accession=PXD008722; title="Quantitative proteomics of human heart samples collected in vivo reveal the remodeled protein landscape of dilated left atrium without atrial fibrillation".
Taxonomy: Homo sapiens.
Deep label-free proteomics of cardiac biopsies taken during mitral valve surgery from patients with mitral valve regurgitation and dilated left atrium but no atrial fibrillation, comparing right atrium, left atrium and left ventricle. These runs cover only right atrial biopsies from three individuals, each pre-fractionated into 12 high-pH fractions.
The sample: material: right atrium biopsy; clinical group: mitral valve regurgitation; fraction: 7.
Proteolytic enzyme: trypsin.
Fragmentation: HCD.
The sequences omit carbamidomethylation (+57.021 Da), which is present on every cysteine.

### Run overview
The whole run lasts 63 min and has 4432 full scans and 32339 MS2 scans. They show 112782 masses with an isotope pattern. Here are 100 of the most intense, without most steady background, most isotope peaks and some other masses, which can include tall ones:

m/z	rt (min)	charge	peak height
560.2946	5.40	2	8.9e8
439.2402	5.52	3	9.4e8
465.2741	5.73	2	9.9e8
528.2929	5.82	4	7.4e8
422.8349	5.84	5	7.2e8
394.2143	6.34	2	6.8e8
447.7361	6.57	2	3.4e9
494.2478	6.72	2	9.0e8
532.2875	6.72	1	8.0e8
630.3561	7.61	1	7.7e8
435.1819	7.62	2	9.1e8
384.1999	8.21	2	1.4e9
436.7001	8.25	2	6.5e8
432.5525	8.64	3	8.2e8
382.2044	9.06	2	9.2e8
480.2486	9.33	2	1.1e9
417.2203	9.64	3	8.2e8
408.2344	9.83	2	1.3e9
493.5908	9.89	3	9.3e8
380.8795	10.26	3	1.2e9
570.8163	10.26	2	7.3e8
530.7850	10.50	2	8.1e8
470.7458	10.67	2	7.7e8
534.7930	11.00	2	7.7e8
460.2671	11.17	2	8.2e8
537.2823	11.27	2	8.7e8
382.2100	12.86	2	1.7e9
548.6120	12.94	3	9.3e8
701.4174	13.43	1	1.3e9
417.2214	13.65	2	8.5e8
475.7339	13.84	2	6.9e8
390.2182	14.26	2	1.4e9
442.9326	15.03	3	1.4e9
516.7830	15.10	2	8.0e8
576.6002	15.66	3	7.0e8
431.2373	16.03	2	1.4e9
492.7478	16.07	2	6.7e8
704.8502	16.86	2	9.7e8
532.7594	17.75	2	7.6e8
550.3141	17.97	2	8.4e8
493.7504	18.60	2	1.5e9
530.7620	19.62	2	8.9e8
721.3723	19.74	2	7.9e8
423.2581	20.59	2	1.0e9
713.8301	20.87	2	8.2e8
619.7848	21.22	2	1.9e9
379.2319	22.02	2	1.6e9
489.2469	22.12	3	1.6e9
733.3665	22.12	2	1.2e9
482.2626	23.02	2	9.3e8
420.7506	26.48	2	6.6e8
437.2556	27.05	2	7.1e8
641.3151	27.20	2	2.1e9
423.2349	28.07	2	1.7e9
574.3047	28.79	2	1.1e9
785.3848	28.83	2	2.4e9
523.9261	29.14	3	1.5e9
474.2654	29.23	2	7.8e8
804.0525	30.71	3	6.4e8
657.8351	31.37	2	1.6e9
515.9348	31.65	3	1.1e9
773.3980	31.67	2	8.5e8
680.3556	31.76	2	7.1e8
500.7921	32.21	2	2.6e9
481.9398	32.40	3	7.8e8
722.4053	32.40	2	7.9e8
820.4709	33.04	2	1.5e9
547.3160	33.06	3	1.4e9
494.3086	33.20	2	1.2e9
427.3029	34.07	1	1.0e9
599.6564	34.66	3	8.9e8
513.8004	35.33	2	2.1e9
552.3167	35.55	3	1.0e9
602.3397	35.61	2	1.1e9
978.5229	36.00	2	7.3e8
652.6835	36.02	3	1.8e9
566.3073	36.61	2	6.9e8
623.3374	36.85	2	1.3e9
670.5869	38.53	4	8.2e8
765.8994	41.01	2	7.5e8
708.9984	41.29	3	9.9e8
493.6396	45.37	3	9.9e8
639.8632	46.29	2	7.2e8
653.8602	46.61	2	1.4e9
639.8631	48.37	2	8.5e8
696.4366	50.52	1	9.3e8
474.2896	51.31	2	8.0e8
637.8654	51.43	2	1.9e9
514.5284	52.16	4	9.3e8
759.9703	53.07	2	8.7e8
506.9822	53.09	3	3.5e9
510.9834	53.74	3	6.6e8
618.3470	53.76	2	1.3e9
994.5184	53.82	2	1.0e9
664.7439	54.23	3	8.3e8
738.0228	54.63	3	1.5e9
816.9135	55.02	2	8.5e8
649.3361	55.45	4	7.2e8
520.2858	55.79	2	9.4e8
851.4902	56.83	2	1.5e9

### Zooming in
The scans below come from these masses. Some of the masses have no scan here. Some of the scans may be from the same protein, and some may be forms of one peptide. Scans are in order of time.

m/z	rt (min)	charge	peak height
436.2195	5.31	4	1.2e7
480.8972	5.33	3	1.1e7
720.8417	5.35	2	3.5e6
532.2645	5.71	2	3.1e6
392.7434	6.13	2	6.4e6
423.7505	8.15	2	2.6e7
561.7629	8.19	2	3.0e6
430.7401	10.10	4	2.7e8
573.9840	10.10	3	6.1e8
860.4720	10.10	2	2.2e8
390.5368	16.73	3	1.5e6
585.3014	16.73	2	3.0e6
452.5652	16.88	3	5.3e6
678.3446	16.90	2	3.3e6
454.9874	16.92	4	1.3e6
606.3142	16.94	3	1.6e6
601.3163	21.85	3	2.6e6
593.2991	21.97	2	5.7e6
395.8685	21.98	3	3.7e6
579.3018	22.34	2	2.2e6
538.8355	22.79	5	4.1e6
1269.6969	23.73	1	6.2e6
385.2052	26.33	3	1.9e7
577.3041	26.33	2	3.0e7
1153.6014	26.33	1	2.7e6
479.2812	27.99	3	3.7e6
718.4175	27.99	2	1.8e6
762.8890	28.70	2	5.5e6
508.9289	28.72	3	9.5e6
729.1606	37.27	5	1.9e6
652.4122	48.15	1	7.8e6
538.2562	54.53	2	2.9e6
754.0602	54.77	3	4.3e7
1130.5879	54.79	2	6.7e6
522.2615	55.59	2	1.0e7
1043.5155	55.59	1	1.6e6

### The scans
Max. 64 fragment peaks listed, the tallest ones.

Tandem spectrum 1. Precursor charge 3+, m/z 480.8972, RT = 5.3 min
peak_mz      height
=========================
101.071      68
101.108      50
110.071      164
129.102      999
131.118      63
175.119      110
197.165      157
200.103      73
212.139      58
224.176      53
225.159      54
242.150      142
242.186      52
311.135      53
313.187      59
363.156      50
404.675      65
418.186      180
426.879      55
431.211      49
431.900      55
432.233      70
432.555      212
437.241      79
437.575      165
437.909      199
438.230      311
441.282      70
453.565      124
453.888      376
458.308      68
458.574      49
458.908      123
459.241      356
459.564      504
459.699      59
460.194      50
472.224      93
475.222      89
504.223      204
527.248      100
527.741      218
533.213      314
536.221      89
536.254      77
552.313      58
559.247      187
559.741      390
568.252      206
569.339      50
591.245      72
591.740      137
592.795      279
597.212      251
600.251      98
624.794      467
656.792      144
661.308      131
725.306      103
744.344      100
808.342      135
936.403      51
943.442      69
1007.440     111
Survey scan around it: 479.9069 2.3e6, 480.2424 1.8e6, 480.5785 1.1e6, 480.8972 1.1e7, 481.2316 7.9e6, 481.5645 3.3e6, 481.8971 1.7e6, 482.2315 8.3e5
Putative peptide: KLQAQM[+15.9949]KDCM[+15.9949]R
Certainty: 0.99
Competing matches: n/a
From: Myosin-9 (MYH9, P35579)
Peak assignments: Imm-Q 101.07 | a(1) 101.11 | y(1) 175.12 | b(4)-H2O^2 212.14 | b(2)-H2O 224.18 | b(2)-NH3 225.16 | b(2) 242.19 | y(5)^2 363.16 | y(3)-CH4SO 418.19 | b(4) 441.28 | precursor-CH4SO^3 459.56 | precursor-NH3^3 475.22 | y(8)-CH4SO^2 504.22 | y(4)-CH4SO 533.21 | y(8)^2 536.22 | b(5)-NH3 552.31 | y(9)-CH4SO^2 568.25 | b(5) 569.34 | y(9)-H2O^2 591.25 | y(9)-NH3^2 591.74 | y(4) 597.21 | y(9)^2 600.25 | y(10)-CH4SO^2 624.79 | y(10)^2 656.79 | y(5)-CH4SO 661.31 | y(5) 725.31 | y(6)-CH4SO 808.34 | y(7)-CH4SO 936.40 | y(8)-CH4SO 1007.44

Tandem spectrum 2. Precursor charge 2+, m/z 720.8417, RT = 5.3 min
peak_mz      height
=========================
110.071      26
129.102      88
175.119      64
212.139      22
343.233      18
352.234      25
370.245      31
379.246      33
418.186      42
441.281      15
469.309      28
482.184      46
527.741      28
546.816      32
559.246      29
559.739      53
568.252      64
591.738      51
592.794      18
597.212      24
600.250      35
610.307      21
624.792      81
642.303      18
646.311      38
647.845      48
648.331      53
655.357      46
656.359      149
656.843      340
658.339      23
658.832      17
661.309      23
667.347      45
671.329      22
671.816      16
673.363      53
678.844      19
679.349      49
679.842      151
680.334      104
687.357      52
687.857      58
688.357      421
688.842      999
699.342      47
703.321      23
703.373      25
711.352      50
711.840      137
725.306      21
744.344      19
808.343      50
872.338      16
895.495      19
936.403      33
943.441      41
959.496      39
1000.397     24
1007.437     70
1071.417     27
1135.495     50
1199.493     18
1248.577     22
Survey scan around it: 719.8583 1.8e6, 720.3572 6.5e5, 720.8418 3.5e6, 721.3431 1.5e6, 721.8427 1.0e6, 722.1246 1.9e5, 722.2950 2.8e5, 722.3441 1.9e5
The same neutral mass as scan 1, in a different charge state and at about the same time. The peaks in common include that scan's b(4), y(1), y(4), y(5) and y(9)^2.
Putative peptide: KLQAQM[+15.9949]KDCM[+15.9949]R
Certainty: 0.99
Competing matches: n/a
From: Myosin-9 (MYH9, P35579)
Peak assignments: y(1) 175.12 | b(3)-H2O 352.23 | b(3) 370.25 | y(3)-CH4SO 418.19 | b(4) 441.28 | y(3) 482.18 | y(9)-CH4SO^2 568.25 | y(9)-NH3^2 591.74 | y(4) 597.21 | y(9)^2 600.25 | y(5)-CH4SO 661.31 | precursor-CH4SO^2 688.84 | b(6)-NH3 699.34 | precursor-H2O^2 711.84 | y(5) 725.31 | y(6)-CH4SO 808.34 | y(6) 872.34 | b(8)-CH4SO 895.50 | y(7)-CH4SO 936.40 | b(8) 959.50 | y(7) 1000.40 | y(8)-CH4SO 1007.44 | y(9)-CH4SO 1135.50 | y(9) 1199.49 | y(10)-CH4SO 1248.58

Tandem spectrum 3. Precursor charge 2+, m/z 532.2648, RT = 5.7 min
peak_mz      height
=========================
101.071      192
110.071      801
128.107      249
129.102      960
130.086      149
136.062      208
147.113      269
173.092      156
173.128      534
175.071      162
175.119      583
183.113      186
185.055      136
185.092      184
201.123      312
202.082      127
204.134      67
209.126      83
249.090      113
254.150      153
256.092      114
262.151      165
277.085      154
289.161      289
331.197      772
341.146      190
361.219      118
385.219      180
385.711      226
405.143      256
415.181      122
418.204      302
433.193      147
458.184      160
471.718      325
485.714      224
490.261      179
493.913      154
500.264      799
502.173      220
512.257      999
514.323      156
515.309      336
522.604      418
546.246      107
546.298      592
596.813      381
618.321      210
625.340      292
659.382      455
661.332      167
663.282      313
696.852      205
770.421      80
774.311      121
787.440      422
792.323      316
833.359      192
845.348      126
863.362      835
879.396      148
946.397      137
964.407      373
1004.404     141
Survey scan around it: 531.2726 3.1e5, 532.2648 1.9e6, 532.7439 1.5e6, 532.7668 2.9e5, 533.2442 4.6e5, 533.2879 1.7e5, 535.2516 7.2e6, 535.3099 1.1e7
Putative peptide: M[+15.9949]EQIKENR
Certainty: 0.99
Competing matches: n/a
From: Stathmin-2 (STMN2, Q93045)
Peak assignments: Imm-Q 101.07 | y(1) 175.12 | a(2) 249.09 | b(2) 277.09 | y(2) 289.16 | b(3)-CH4SO 341.15 | y(6)-H2O^2 385.22 | y(6)-NH3^2 385.71 | b(3) 405.14 | y(3) 418.20 | precursor-CH4SO^2 500.26 | y(4) 546.30 | y(5) 659.38 | y(6)-NH3 770.42 | y(6) 787.44
Likely also present: ANNM[+15.9949]QEVSR (2+, m/z 532.74): y(2) 262.15 | y(3) 361.22 | y(4) 490.26 | y(5) 618.32 | y(7) 879.40

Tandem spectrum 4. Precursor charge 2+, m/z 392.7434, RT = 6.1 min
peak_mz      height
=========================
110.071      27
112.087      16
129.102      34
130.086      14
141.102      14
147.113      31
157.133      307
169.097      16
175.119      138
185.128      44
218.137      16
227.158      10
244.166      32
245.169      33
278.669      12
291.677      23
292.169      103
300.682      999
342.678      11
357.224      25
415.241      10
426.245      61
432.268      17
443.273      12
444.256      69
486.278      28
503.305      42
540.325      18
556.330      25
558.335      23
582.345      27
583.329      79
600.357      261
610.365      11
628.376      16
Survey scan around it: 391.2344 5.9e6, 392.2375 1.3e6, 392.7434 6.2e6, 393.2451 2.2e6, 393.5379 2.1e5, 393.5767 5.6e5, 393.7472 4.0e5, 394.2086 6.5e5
Putative peptide: AIPATRR
Certainty: 0.98
Competing matches: n/a
From: Eukaryotic translation initiation factor 4E-binding protein 1 (EIF4EBP1, Q13541)
Peak assignments: Imm-R-NH3 112.09 | int(PA-CO) 141.10 | a(2) 157.13 | int(PA) 169.10 | y(1) 175.12 | b(2) 185.13 | y(5)-H2O^2 291.68 | y(5)-NH3^2 292.17 | y(5)^2 300.68 | y(6)^2 357.22 | y(3)-NH3 415.24 | int(PATR) 426.25 | y(3) 432.27 | y(4)-NH3 486.28 | y(4) 503.31 | y(5)-H2O 582.35 | y(5)-NH3 583.33 | y(5) 600.36 | b(6) 610.37

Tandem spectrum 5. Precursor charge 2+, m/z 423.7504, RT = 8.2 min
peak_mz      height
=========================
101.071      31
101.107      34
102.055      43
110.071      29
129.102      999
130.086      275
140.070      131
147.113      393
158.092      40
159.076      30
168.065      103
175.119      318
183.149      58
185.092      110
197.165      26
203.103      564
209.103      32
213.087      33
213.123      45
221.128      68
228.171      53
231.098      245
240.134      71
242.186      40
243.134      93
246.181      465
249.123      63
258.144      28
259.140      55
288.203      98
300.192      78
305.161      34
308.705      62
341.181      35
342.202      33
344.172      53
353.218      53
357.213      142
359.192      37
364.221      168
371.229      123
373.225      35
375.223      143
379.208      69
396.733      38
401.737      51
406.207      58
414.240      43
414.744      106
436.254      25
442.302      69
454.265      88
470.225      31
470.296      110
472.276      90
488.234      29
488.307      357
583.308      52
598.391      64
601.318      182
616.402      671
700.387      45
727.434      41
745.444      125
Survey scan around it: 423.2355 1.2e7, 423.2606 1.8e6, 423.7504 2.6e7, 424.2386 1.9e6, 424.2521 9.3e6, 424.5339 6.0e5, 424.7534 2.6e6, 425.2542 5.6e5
Putative peptide: TEKIEVK
Certainty: 0.99
Competing matches: n/a
From: Large ribosomal subunit protein mL39 (MRPL39, Q9NYK5)
Peak assignments: Imm-K 101.11 | Imm-E 102.06 | y(1)-H2O 129.10 | y(1)-NH3 130.09 | y(1) 147.11 | a(2) 203.10 | b(2)-H2O 213.09 | y(2)-H2O 228.17 | b(2) 231.10 | int(EK-H2O) 240.13 | int(KI) 242.19 | int(IE) 243.13 | y(2) 246.18 | int(EK) 258.14 | y(5)-NH3^2 300.19 | y(5)^2 308.71 | b(3)-H2O 341.18 | int(IEV) 342.20 | int(EKI-H2O) 353.22 | y(3)-H2O 357.21 | b(3) 359.19 | y(6)-H2O^2 364.22 | int(EKI) 371.23 | y(6)^2 373.23 | y(3) 375.22 | precursor-H2O^2 414.74 | b(4)-H2O 454.27 | y(4)-H2O 470.30 | b(4) 472.28 | y(4) 488.31 | b(5)-H2O 583.31 | y(5)-H2O 598.39 | b(5) 601.32 | y(5) 616.40 | b(6) 700.39 | y(6)-H2O 727.43 | y(6) 745.44

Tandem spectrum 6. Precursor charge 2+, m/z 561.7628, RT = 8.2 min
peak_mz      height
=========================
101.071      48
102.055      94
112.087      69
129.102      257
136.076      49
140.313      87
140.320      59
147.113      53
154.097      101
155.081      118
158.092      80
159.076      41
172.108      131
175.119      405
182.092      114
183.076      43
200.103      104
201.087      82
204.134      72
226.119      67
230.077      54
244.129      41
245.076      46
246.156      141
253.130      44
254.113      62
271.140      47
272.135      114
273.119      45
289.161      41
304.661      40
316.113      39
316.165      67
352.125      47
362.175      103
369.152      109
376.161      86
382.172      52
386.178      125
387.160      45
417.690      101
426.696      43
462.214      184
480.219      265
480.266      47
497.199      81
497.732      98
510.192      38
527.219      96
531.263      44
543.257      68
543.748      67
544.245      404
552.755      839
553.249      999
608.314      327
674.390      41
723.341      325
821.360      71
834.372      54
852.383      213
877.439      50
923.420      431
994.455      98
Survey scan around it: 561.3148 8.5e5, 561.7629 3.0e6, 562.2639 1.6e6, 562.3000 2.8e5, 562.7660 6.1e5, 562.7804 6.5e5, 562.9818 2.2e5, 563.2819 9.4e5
Putative peptide: QAAEDKSW[+31.9898]R
Certainty: 0.90
Competing matches: n/a
From: Serine/threonine-protein phosphatase 2A 65 kDa regulatory subunit A alpha isoform (PPP2R1A, P30153) (or a close relative)
Peak assignments: a(1) 101.07 | Imm-E 102.06 | Imm-R-NH3 112.09 | y(1)-NH3 158.09 | a(2) 172.11 | y(1) 175.12 | b(2)-H2O 182.09 | b(2)-NH3 183.08 | b(2) 200.10 | int(AE) 201.09 | int(DK) 244.13 | int(ED) 245.08 | b(3)-H2O 253.13 | b(3)-NH3 254.11 | b(3) 271.14 | y(4)^2 304.66 | int(AED) 316.11 | y(5)^2 362.18 | y(2)-NH3 376.16 | b(4)-H2O 382.17 | y(6)-H2O^2 417.69 | y(6)^2 426.70 | y(7)^2 462.21 | y(3) 480.22 | b(5)-H2O 497.20 | y(8)^2 497.73 | precursor-H2O^2 552.76 | precursor-NH3^2 553.25 | y(4) 608.31 | y(5) 723.34 | y(6)-H2O 834.37 | y(6) 852.38 | y(7) 923.42 | y(8) 994.46

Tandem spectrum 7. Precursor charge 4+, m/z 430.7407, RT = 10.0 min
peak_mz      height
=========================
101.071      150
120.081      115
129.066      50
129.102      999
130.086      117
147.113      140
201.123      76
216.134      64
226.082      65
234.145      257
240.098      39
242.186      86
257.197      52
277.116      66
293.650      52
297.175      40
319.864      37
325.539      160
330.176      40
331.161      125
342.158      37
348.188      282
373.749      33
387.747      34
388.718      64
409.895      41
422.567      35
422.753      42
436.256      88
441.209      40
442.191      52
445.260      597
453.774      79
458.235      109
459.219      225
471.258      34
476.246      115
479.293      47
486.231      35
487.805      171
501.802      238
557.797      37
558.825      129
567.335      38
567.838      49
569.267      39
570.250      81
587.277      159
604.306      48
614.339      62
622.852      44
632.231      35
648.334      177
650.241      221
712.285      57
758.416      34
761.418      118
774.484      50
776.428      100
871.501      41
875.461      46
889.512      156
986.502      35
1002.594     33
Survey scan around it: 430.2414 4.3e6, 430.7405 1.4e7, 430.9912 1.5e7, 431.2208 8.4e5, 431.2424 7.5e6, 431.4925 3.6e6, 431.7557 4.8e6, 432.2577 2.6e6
Putative peptide: M[+15.9949]AEEKLILKMEQIK
Certainty: 0.90
Competing matches: n/a
From: Stathmin-2 (STMN2, Q93045)
Peak assignments: Imm-Q 101.07 | y(1)-H2O 129.10 | y(1)-NH3 130.09 | y(1) 147.11 | y(2)-H2O 242.19 | y(7)^3 297.18 | y(6)^2 388.72 | y(7)-H2O^2 436.26 | y(7)^2 445.26 | y(8)^2 501.80 | y(5) 648.33 | y(6)-H2O 758.42 | y(6) 776.43 | y(7)-H2O 871.50 | y(7) 889.51 | y(8) 1002.59

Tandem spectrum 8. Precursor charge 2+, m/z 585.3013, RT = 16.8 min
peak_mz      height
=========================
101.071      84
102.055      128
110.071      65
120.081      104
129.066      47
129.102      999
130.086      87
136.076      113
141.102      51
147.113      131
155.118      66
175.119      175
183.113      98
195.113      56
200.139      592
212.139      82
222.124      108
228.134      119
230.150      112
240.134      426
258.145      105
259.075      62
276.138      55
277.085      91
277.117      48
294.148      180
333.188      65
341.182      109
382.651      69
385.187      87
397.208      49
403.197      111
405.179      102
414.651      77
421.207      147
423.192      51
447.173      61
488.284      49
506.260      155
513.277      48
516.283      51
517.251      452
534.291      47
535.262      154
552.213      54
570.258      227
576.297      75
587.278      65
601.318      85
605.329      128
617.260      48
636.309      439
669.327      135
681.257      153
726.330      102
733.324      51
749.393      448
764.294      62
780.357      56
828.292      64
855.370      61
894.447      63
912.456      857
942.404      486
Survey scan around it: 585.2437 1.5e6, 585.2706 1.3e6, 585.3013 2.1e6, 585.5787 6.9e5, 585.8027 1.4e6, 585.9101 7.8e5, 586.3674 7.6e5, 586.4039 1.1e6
Putative peptide: EKYLTW[+15.9949]ASR
Certainty: 0.90
Competing matches: n/a
From: Immunoglobulin heavy constant alpha 1 (IGHA1, P01876) (or a close relative)
Peak assignments: a(1) 102.06 | Imm-Y 136.08 | y(1) 175.12 | a(2) 230.15 | b(2)-H2O 240.13 | b(2) 258.15 | y(3) 333.19 | b(3)-H2O 403.20 | b(3) 421.21 | b(4)-H2O 516.28 | y(4)-H2O 517.25 | b(4) 534.29 | y(4) 535.26 | precursor-H2O^2 576.30 | y(5) 636.31 | y(6) 749.39 | y(7)-H2O 894.45 | y(7) 912.46

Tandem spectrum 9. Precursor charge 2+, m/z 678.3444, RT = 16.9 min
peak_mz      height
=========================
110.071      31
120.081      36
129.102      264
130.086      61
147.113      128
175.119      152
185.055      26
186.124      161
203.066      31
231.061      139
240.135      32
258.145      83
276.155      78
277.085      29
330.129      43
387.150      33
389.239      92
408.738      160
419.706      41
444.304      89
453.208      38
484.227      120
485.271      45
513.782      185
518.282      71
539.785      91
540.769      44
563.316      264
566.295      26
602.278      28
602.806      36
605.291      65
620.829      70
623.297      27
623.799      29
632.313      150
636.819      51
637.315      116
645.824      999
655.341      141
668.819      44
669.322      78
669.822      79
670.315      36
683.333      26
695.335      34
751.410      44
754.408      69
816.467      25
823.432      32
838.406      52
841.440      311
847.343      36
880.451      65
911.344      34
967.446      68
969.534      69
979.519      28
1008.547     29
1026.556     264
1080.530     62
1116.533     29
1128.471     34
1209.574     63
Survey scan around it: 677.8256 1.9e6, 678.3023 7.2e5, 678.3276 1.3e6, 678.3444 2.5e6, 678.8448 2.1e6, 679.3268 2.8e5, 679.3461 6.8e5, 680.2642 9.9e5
Putative peptide: DDVGKSVHELEK
Certainty: 0.99
Competing matches: n/a
From: Myosin-9 (MYH9, P35579)
Peak assignments: Imm-H 110.07 | y(1)-H2O 129.10 | y(1)-NH3 130.09 | y(1) 147.11 | int(GK) 186.12 | a(2) 203.07 | b(2) 231.06 | y(2)-H2O 258.15 | y(2) 276.16 | b(3) 330.13 | b(4) 387.15 | y(3) 389.24 | b(8)^2 419.71 | int(SVHE) 453.21 | b(9)^2 484.23 | y(8)^2 485.27 | y(9)^2 513.78 | y(4) 518.28 | b(10)^2 540.77 | y(10)^2 563.32 | b(6) 602.28 | b(11)^2 605.29 | y(11)^2 620.83 | y(5) 655.34 | b(7)-H2O 683.33 | y(6) 754.41 | y(7)-H2O 823.43 | b(8) 838.41 | y(7) 841.44 | b(9) 967.45 | y(8) 969.53 | y(9)-H2O 1008.55 | y(9) 1026.56 | b(10) 1080.53 | b(11) 1209.57

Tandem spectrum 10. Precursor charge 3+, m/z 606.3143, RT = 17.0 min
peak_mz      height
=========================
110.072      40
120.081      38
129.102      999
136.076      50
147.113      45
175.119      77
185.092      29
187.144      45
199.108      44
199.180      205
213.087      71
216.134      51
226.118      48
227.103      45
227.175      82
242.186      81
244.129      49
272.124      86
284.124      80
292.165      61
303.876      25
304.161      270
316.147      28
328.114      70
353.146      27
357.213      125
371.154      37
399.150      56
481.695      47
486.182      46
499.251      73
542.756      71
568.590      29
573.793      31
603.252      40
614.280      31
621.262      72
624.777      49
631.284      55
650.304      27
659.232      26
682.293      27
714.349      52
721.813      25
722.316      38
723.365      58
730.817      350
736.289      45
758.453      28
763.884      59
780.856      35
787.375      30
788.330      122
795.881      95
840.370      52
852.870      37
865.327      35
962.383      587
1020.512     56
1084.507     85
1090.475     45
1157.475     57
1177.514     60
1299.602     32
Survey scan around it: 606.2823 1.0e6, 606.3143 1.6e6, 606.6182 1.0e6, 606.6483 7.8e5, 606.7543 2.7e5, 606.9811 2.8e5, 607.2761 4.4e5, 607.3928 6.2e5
Putative peptide: IIYKNTPENLHEM[+15.9949]AK
Certainty: 0.90
Competing matches: n/a
From: Endoribonuclease LACTB2 (LACTB2, Q53H82)
Peak assignments: Imm-H 110.07 | y(1)-H2O 129.10 | Imm-Y 136.08 | y(1) 147.11 | a(2) 199.18 | b(2) 227.18 | y(5)^2 316.15 | y(9)^2 542.76 | y(5) 631.28 | y(11)^2 650.30 | y(12)^2 714.35 | y(13)-CH4SO^2 763.88 | y(13)-NH3^2 787.38 | y(13)^2 795.88 | y(9)-CH4SO 1020.51 | y(9) 1084.51 | y(11) 1299.60

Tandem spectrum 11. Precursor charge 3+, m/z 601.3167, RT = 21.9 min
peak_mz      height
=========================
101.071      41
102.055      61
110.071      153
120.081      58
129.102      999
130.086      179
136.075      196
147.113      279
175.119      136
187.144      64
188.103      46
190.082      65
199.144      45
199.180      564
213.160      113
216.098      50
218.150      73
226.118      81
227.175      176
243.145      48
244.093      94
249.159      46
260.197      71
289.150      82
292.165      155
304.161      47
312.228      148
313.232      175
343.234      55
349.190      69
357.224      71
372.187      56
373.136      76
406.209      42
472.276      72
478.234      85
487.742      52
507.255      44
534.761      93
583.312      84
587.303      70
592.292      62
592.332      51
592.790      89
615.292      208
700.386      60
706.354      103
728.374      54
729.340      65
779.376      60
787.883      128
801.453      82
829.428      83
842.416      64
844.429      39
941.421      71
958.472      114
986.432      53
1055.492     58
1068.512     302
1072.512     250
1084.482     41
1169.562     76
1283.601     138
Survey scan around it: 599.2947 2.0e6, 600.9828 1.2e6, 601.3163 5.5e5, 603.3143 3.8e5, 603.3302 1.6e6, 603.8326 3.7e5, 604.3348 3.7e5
Putative peptide: IIYKNTPENLHEMAK as its M+1 isotope
Certainty: 0.99
Competing matches: n/a
From: Endoribonuclease LACTB2 (LACTB2, Q53H82)
Peak assignments: Imm-E 102.06 | Imm-H 110.07 | y(1)-H2O 129.10 | y(1)-NH3 130.09 | Imm-Y 136.08 | y(1) 147.11 | int(NT-CO) 188.10 | a(2) 199.18 | int(NT) 216.10 | y(2) 218.15 | b(2) 227.18 | int(KN) 243.15 | int(EN) 244.09 | int(YK) 292.17 | y(3) 349.19 | int(YKN) 406.21 | y(4) 478.23 | int(YKNT) 507.26 | y(9)^2 534.76 | y(5) 615.29 | y(12)^2 706.35 | y(6) 728.37 | y(13)-NH3^2 779.38 | y(13)^2 787.88 | y(7) 842.42 | y(14)^2 844.43 | y(9) 1068.51 | y(10) 1169.56 | y(11) 1283.60

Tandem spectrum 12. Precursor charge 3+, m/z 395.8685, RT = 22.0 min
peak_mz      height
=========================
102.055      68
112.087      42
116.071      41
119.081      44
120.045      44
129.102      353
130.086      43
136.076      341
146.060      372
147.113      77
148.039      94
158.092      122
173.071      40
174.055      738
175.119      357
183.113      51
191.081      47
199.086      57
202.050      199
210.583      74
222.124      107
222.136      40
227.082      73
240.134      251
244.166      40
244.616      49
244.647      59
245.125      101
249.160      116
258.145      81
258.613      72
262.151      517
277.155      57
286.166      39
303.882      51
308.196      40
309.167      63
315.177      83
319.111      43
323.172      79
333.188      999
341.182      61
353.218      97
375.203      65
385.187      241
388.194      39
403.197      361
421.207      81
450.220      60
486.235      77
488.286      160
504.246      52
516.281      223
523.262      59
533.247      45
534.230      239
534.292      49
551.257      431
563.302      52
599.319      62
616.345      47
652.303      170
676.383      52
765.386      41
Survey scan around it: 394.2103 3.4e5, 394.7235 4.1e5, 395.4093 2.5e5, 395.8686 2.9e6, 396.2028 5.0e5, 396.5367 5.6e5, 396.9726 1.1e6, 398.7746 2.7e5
Against scan 8, this peptide measures about 16.00 Da heavier. Recurring here: scan 8's b(2), b(3), b(4), y(1) and y(3). Shifted by that mass: that scan's y(4) to 551.26, y(5) to 652.30, y(6) to 765.39.
Putative peptide: EKYLTW[+31.9898]ASR
Certainty: 0.90
Competing matches: n/a
From: Immunoglobulin heavy constant alpha 1 (IGHA1, P01876) (or a close relative)
Peak assignments: a(1) 102.06 | Imm-R-NH3 112.09 | Imm-Y 136.08 | y(1)-NH3 158.09 | y(1) 175.12 | b(2)-H2O 240.13 | y(2)-NH3 245.13 | int(YL-CO) 249.16 | b(2) 258.15 | y(2) 262.15 | int(YL) 277.16 | b(5)-H2O^2 309.17 | y(3)-H2O 315.18 | y(3) 333.19 | b(3)-H2O 403.20 | b(3) 421.21 | int(LTW[+31.9898]A) 504.25 | b(4)-H2O 516.28 | y(4)-H2O 533.25 | y(4)-NH3 534.23 | b(4) 534.29 | y(4) 551.26 | y(5) 652.30 | y(6) 765.39

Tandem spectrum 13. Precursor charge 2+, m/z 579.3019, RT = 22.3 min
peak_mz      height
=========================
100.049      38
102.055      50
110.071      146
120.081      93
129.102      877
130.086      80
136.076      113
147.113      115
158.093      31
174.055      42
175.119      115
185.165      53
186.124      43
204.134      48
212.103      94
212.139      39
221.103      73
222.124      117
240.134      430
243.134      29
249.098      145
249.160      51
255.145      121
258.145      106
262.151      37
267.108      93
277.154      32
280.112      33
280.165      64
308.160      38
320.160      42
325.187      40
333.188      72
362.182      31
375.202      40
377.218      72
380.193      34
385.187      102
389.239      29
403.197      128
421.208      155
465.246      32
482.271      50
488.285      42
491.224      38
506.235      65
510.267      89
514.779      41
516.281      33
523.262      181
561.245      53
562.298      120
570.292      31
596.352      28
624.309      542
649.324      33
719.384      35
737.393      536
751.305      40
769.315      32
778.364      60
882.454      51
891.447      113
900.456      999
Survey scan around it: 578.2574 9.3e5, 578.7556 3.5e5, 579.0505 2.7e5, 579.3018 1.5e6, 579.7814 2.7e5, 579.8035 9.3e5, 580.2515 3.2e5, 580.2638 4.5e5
Compared with scan 8, the neutral mass is about 12.00 Da lighter. Recurring here: scan 8's b(2), b(3), y(1) and y(3). Moved by the same mass: scan 8's y(4) to 523.26, y(5) to 624.31, y(6) to 737.39, y(7) to 900.46.
Putative peptide: EKYLTW[+3.9949]ASR
Certainty: 0.90
Competing matches: n/a
From: Immunoglobulin heavy constant alpha 1 (IGHA1, P01876) (or a close relative)
Peak assignments: a(1) 102.06 | Imm-Y 136.08 | y(1)-NH3 158.09 | y(1) 175.12 | b(2)-H2O 240.13 | int(YL-CO) 249.16 | b(2) 258.15 | y(2) 262.15 | int(YL) 277.15 | y(3) 333.19 | b(3)-H2O 403.20 | b(3) 421.21 | y(4)-NH3 506.24 | y(8)^2 514.78 | b(4)-H2O 516.28 | y(4) 523.26 | precursor-H2O^2 570.29 | y(5) 624.31 | y(6)-H2O 719.38 | y(6) 737.39 | y(7)-H2O 882.45 | y(7) 900.46

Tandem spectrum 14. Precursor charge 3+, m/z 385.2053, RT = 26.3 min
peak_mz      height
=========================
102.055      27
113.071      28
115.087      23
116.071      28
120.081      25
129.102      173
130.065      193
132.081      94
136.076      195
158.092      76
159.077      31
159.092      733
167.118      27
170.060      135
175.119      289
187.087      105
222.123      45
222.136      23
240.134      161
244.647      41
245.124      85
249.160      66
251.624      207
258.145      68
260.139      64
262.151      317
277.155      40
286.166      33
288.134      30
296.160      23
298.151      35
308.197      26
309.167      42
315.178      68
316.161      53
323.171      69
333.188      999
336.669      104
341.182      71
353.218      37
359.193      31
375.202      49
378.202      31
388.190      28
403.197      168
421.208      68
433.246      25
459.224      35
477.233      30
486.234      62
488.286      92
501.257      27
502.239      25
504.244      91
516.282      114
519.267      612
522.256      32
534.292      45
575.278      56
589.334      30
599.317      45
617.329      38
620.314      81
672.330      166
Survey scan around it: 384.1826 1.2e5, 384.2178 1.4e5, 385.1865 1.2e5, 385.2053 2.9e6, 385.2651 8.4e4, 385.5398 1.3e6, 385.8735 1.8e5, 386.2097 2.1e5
Compared with scan 13, this peptide measures about 4.00 Da lighter. The peaks in common include scan 13's b(2), b(3), y(1), y(2) and y(3). Moved by the same mass: that scan's y(4) to 519.27, y(5) to 620.31.
Putative peptide: EKYLTWASR
Certainty: 0.99
Competing matches: n/a
From: Immunoglobulin heavy constant alpha 1 (IGHA1, P01876) (or a close relative)
Peak assignments: a(1) 102.06 | Imm-Y 136.08 | y(1)-NH3 158.09 | int(AS) 159.08 | Imm-W 159.09 | y(1) 175.12 | b(2)-H2O 240.13 | y(2)-NH3 245.12 | int(YL-CO) 249.16 | y(4)-NH3^2 251.62 | b(2) 258.15 | y(4)^2 260.14 | y(2) 262.15 | int(YL) 277.16 | int(TW) 288.13 | b(5)-H2O^2 309.17 | y(3)-H2O 315.18 | y(3)-NH3 316.16 | y(3) 333.19 | int(YLT) 378.20 | b(3)-H2O 403.20 | b(3) 421.21 | y(4)-H2O 501.26 | y(4)-NH3 502.24 | b(4)-H2O 516.28 | y(4) 519.27 | b(4) 534.29 | b(5)-H2O 617.33 | y(5) 620.31

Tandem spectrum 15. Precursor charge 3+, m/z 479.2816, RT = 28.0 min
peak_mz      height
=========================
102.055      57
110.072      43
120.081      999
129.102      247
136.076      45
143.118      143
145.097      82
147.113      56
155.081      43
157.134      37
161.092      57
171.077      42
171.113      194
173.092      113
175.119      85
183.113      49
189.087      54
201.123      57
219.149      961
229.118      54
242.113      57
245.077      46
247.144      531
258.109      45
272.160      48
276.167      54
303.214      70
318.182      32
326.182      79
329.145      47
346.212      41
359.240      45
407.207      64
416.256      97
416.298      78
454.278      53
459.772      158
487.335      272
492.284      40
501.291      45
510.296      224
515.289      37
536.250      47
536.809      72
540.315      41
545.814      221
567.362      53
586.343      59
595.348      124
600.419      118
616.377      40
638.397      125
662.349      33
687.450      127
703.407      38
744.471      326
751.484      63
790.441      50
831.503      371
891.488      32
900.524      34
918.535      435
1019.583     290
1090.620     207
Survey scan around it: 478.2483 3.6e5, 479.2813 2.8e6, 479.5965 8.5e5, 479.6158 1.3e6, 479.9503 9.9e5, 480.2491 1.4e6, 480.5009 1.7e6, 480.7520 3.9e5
Putative peptide: VFVATSSGSIAIRK
Certainty: 0.99
Competing matches: n/a
From: SH3 domain-binding glutamic acid-rich protein (SH3BGR, P55822)
Peak assignments: Imm-F 120.08 | y(1)-H2O 129.10 | int(VA-CO) 143.12 | int(AT-CO) 145.10 | y(1) 147.11 | int(AT-H2O) 155.08 | int(TS-CO) 161.09 | int(TS-H2O) 171.08 | int(VA) 171.11 | int(AT) 173.09 | int(SI-H2O) 183.11 | int(TS) 189.09 | int(SI) 201.12 | a(2) 219.15 | b(2) 247.14 | int(VAT) 272.16 | y(2) 303.21 | int(FVA) 318.18 | b(3) 346.21 | y(8)^2 416.26 | y(3) 416.30 | y(9)^2 459.77 | y(4) 487.34 | y(10)-H2O^2 501.29 | y(10)^2 510.30 | y(11)-H2O^2 536.81 | y(11)^2 545.81 | y(12)-H2O^2 586.34 | y(12)^2 595.35 | y(5) 600.42 | y(6) 687.45 | y(7) 744.47 | y(8) 831.50 | y(9)-H2O 900.52 | y(9) 918.54 | y(10) 1019.58 | y(11) 1090.62

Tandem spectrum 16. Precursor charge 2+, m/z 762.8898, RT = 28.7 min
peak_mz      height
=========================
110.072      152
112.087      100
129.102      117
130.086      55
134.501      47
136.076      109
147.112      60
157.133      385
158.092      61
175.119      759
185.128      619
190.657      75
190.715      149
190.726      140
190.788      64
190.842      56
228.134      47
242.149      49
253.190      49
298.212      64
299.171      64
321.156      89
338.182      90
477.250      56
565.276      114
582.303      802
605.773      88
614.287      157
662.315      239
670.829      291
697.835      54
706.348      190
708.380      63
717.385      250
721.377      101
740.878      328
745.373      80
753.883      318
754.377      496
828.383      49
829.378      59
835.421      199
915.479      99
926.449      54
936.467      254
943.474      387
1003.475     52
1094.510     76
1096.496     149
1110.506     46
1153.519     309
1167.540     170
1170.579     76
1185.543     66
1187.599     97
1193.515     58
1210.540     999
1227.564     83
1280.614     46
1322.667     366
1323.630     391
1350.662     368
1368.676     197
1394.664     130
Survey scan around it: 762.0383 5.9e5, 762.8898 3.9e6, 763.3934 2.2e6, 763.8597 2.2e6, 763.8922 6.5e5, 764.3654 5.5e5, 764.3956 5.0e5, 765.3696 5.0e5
Putative peptide: LALGGCTNRPFYR
Certainty: 0.99
Competing matches: n/a
From: Small ribosomal subunit protein bS16m (MRPS16, Q9Y3D3)
Peak assignments: Imm-R-NH3 112.09 | Imm-Y 136.08 | a(2) 157.13 | y(1)-NH3 158.09 | y(1) 175.12 | b(2) 185.13 | int(LGG) 228.13 | int(ALG) 242.15 | b(3) 298.21 | int(ALGG) 299.17 | y(2)-NH3 321.16 | y(2) 338.18 | y(7)^2 477.25 | y(4)-NH3 565.28 | y(4) 582.30 | y(10)-NH3^2 605.77 | y(10)^2 614.29 | y(11)-NH3^2 662.32 | y(11)^2 670.83 | y(12)-NH3^2 697.84 | y(12)^2 706.35 | y(5)-NH3 721.38 | precursor-H2O^2 753.88 | precursor-NH3^2 754.38 | y(6)-NH3 835.42 | a(9) 915.48 | b(9)-NH3 926.45 | y(7)-NH3 936.47 | b(9) 943.47 | y(8)-NH3 1096.50 | y(9)-NH3 1153.52 | b(11)-NH3 1170.58 | b(11) 1187.60 | y(10)-NH3 1210.54 | y(10) 1227.56 | a(12) 1322.67 | y(11)-NH3 1323.63 | b(12) 1350.66 | y(12)-NH3 1394.66

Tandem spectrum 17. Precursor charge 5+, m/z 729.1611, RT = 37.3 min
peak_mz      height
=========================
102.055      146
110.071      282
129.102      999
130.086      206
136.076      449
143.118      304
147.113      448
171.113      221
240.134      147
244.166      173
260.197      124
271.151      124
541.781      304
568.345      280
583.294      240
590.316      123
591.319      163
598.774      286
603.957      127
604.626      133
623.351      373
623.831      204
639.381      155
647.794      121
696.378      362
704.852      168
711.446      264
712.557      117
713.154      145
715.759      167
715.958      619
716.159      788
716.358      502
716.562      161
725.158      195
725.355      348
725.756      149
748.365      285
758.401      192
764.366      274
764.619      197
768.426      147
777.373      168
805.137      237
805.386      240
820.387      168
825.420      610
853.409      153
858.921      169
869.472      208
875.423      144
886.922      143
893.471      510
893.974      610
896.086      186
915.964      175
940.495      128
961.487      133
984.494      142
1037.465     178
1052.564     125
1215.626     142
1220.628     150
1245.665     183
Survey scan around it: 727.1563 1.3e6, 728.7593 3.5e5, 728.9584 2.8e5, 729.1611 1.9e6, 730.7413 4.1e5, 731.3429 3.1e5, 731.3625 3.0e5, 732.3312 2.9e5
Putative peptide: NRPGSALEKEVESM[+15.9949]GAHLNAYSTREHTAYYIK as its M+3 isotope
Certainty: 0.85
Competing matches: n/a
From: Cytochrome b-c1 complex subunit 1, mitochondrial (UQCRC1, P31930)
Peak assignments: Imm-E 102.06 | Imm-H 110.07 | y(1)-H2O 129.10 | y(1)-NH3 130.09 | Imm-Y 136.08 | y(1) 147.11 | y(2) 260.20 | b(2) 271.15 | b(10)^2 541.78 | b(6) 583.29 | b(11)^2 591.32 | b(17)^3 603.96 | b(7) 696.38 | precursor-CH4SO^5 715.76 | precursor-CH4SO^5+i 715.96 | precursor-CH4SO^5+2i 716.16 | precursor-CH4SO^5+3i 716.36 | precursor-NH3^5 725.16 | precursor-NH3^5+i 725.36 | y(6) 758.40 | b(23)^3 820.39 | b(8) 825.42 | y(14)^2 858.92 | y(23)^3 896.09

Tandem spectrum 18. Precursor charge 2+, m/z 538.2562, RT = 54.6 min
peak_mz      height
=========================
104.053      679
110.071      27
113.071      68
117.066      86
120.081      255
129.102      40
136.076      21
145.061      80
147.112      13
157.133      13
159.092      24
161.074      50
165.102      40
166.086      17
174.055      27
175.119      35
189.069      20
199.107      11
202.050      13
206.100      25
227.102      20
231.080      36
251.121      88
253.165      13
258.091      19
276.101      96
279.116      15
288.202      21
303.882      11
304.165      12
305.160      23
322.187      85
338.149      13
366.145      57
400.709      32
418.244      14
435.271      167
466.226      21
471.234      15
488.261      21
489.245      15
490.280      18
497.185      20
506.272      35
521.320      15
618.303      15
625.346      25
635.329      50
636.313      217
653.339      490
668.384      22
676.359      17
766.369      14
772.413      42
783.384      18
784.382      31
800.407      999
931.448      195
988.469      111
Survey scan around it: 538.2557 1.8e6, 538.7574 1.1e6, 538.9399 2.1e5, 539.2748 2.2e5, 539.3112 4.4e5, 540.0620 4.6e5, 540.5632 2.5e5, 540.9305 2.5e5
Putative peptide: SGMFW[+31.9898]LRF
Certainty: 0.90
Competing matches: n/a
From: Cytochrome b-c1 complex subunit 1, mitochondrial (UQCRC1, P31930)
Peak assignments: Imm-M 104.05 | a(2) 117.07 | Imm-F 120.08 | b(2) 145.06 | Imm-W 159.09 | int(GM-CO) 161.07 | y(1) 166.09 | int(GM) 189.07 | int(MF-CO) 251.12 | b(3)-H2O 258.09 | b(3) 276.10 | int(MF) 279.12 | y(2)-NH3 305.16 | y(2) 322.19 | int(FW[+31.9898]-CO) 338.15 | int(FW[+31.9898]) 366.15 | y(5)^2 400.71 | y(3)-NH3 418.24 | y(3) 435.27 | y(6)^2 466.23 | int(W[+31.9898]LR) 488.26 | int(MFW[+31.9898]) 497.19 | y(4)-H2O 635.33 | y(4)-NH3 636.31 | y(4) 653.34 | y(5)-NH3 783.38 | y(5) 800.41 | y(6) 931.45 | y(7) 988.47

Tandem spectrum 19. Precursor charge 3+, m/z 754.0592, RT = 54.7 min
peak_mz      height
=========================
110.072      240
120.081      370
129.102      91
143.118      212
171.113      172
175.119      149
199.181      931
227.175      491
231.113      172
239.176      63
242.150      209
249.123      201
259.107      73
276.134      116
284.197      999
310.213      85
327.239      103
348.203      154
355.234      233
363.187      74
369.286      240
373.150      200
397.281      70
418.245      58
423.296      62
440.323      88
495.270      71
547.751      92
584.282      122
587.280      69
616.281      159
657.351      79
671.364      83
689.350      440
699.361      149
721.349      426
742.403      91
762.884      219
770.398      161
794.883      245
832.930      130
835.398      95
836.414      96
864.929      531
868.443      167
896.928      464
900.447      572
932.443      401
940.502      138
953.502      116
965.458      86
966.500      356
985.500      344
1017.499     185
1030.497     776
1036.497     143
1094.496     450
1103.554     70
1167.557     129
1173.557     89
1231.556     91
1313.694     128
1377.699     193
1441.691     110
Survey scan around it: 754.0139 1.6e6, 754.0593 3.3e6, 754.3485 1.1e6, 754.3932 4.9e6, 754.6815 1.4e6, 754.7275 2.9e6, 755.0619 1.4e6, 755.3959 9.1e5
Putative peptide: LLGLAGFFPLHPM[+15.9949]M[+15.9949]ITNAER
Certainty: 0.90
Competing matches: n/a
From: Small ribosomal subunit protein bS16m (MRPS16, Q9Y3D3)
Peak assignments: Imm-H 110.07 | Imm-F 120.08 | int(LG-CO) 143.12 | int(LG) 171.11 | y(1) 175.12 | a(2) 199.18 | b(2) 227.18 | int(GLA) 242.15 | int(AGF) 276.13 | b(3) 284.20 | int(PLH) 348.20 | int(LGLA) 355.23 | a(4) 369.29 | b(4) 397.28 | int(FPLH) 495.27 | y(9)^2 547.75 | y(10)-CH4SO^2 584.28 | y(10)^2 616.28 | y(12)-CH4SO^2 689.35 | y(12)^2 721.35 | y(13)-CH4SO^2 762.88 | b(14)-H2O^2 770.40 | y(13)^2 794.88 | y(15)-CH4SO^2 864.93 | y(15)^2 896.93 | y(16)-CH4SO^2 900.45 | y(16)^2 932.44 | y(18)-CH4SO^2 985.50 | y(18)^2 1017.50 | y(9)-CH4SO 1030.50 | y(9) 1094.50 | y(10)-CH4SO 1167.56 | y(10) 1231.56 | y(12)-CH4SO 1377.70 | y(12) 1441.69
Likely also present: EFNAETFTFHADICTLSEK (3+, m/z 754.01): y(3) 363.19 | y(8) 965.46 | y(9) 1036.50 | y(10) 1173.56

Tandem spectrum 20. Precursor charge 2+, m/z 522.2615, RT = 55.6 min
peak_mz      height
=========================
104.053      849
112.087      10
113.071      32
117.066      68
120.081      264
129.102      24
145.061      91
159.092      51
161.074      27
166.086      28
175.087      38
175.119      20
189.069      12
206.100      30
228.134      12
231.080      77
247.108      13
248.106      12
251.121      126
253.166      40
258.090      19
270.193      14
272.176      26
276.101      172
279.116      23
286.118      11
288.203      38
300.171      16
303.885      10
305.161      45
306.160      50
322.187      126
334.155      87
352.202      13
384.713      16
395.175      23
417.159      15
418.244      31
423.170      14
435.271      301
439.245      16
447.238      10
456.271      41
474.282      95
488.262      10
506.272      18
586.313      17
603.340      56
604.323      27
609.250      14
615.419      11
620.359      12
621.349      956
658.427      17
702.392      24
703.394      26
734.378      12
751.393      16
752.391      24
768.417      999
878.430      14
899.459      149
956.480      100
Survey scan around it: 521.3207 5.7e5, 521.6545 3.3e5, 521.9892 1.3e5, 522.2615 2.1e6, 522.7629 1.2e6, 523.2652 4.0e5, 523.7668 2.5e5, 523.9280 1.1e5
Compared with scan 18, this peptide measures about 31.99 Da lighter. The peaks in common include scan 18's b(2), b(3), y(1), y(2) and y(3). Moved by the same mass, divided by the ion's charge: scan 18's y(4) to 621.35, y(5) to 768.42, y(5)^2 to 384.71, y(6) to 899.46, y(7) to 956.48.
Putative peptide: SGMFWLRF
Certainty: 0.99
Competing matches: n/a
From: Cytochrome b-c1 complex subunit 1, mitochondrial (UQCRC1, P31930)
Peak assignments: Imm-M 104.05 | Imm-R-NH3 112.09 | a(2) 117.07 | Imm-F 120.08 | b(2) 145.06 | Imm-W 159.09 | int(GM-CO) 161.07 | y(1) 166.09 | int(GM) 189.07 | a(3) 248.11 | int(MF-CO) 251.12 | b(3)-H2O 258.09 | int(LR) 270.19 | int(WL-CO) 272.18 | b(3) 276.10 | int(MF) 279.12 | int(WL) 300.17 | y(2)-NH3 305.16 | int(FW-CO) 306.16 | y(2) 322.19 | int(FW) 334.16 | y(5)^2 384.71 | a(4) 395.18 | y(3)-NH3 418.24 | b(4) 423.17 | y(3) 435.27 | int(FWL) 447.24 | int(WLR) 456.27 | y(4)-H2O 603.34 | y(4)-NH3 604.32 | b(5) 609.25 | y(4) 621.35 | y(5)-NH3 751.39 | y(5) 768.42 | b(7) 878.43 | y(6) 899.46 | y(7) 956.48

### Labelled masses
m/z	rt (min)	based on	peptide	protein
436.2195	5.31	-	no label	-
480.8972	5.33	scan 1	KLQAQM[+15.9949]KDCM[+15.9949]R	MYH9
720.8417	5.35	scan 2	KLQAQM[+15.9949]KDCM[+15.9949]R	MYH9
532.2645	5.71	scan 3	M[+15.9949]EQIKENR	STMN2
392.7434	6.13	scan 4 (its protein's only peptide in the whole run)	AIPATRR	EIF4EBP1 (rests on one peptide)
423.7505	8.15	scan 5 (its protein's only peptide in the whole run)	TEKIEVK	MRPL39 (rests on one peptide)
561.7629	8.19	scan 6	QAAEDKSW[+31.9898]R	PPP2R1A (or a close relative)
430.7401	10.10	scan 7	M[+15.9949]AEEKLILKMEQIK	STMN2
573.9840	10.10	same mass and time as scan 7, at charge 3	M[+15.9949]AEEKLILKMEQIK	STMN2
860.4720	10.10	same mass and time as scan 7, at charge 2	M[+15.9949]AEEKLILKMEQIK	STMN2
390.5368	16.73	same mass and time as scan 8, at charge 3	EKYLTW[+15.9949]ASR	IGHA1 (or a close relative)
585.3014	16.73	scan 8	EKYLTW[+15.9949]ASR	IGHA1 (or a close relative)
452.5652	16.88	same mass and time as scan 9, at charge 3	DDVGKSVHELEK	MYH9
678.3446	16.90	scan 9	DDVGKSVHELEK	MYH9
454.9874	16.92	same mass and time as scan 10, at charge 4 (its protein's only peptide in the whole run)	IIYKNTPENLHEM[+15.9949]AK	LACTB2 (rests on one peptide)
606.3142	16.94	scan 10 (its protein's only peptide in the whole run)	IIYKNTPENLHEM[+15.9949]AK	LACTB2 (rests on one peptide)
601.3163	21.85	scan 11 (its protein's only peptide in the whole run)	IIYKNTPENLHEMAK as its M+1 isotope	LACTB2 (rests on one peptide)
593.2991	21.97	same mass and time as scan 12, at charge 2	EKYLTW[+31.9898]ASR	IGHA1 (or a close relative)
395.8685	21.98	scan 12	EKYLTW[+31.9898]ASR	IGHA1 (or a close relative)
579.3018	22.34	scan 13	EKYLTW[+3.9949]ASR	IGHA1 (or a close relative)
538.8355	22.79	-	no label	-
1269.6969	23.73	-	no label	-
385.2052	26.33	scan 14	EKYLTWASR	IGHA1 (or a close relative)
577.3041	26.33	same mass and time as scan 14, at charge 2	EKYLTWASR	IGHA1 (or a close relative)
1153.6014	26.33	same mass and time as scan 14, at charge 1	EKYLTWASR	IGHA1 (or a close relative)
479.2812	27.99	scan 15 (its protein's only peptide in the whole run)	VFVATSSGSIAIRK	SH3BGR (rests on one peptide)
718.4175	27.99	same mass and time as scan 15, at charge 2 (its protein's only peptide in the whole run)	VFVATSSGSIAIRK	SH3BGR (rests on one peptide)
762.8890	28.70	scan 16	LALGGCTNRPFYR	MRPS16
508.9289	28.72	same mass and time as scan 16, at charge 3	LALGGCTNRPFYR	MRPS16
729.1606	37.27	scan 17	NRPGSALEKEVESM[+15.9949]GAHLNAYSTREHTAYYIK as its M+3 isotope	UQCRC1
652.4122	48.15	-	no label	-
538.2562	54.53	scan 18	SGMFW[+31.9898]LRF	UQCRC1
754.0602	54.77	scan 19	LLGLAGFFPLHPM[+15.9949]M[+15.9949]ITNAER	MRPS16
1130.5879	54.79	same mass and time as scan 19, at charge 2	LLGLAGFFPLHPM[+15.9949]M[+15.9949]ITNAER	MRPS16
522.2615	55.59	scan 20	SGMFWLRF	UQCRC1
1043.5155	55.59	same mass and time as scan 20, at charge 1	SGMFWLRF	UQCRC1

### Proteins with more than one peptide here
- Scans 1, 2 and 9: 2 peptides of Myosin-9 (MYH9, P35579). These scans cover residues 1514-1525 and 1642-1652 of its 1960 residues.
- Scans 3 and 7: 2 peptides of Stathmin-2 (STMN2, Q93045). These scans cover residues 130-146 of its 179 residues.
- Scans 16 and 19: 2 peptides of Small ribosomal subunit protein bS16m (MRPS16, Q9Y3D3). These scans cover residues 21-33 and 90-109 of its 137 residues.
- Scans 17, 18 and 20: 2 peptides of Cytochrome b-c1 complex subunit 1, mitochondrial (UQCRC1, P31930). These scans cover residues 103-134 and 473-480 of its 480 residues.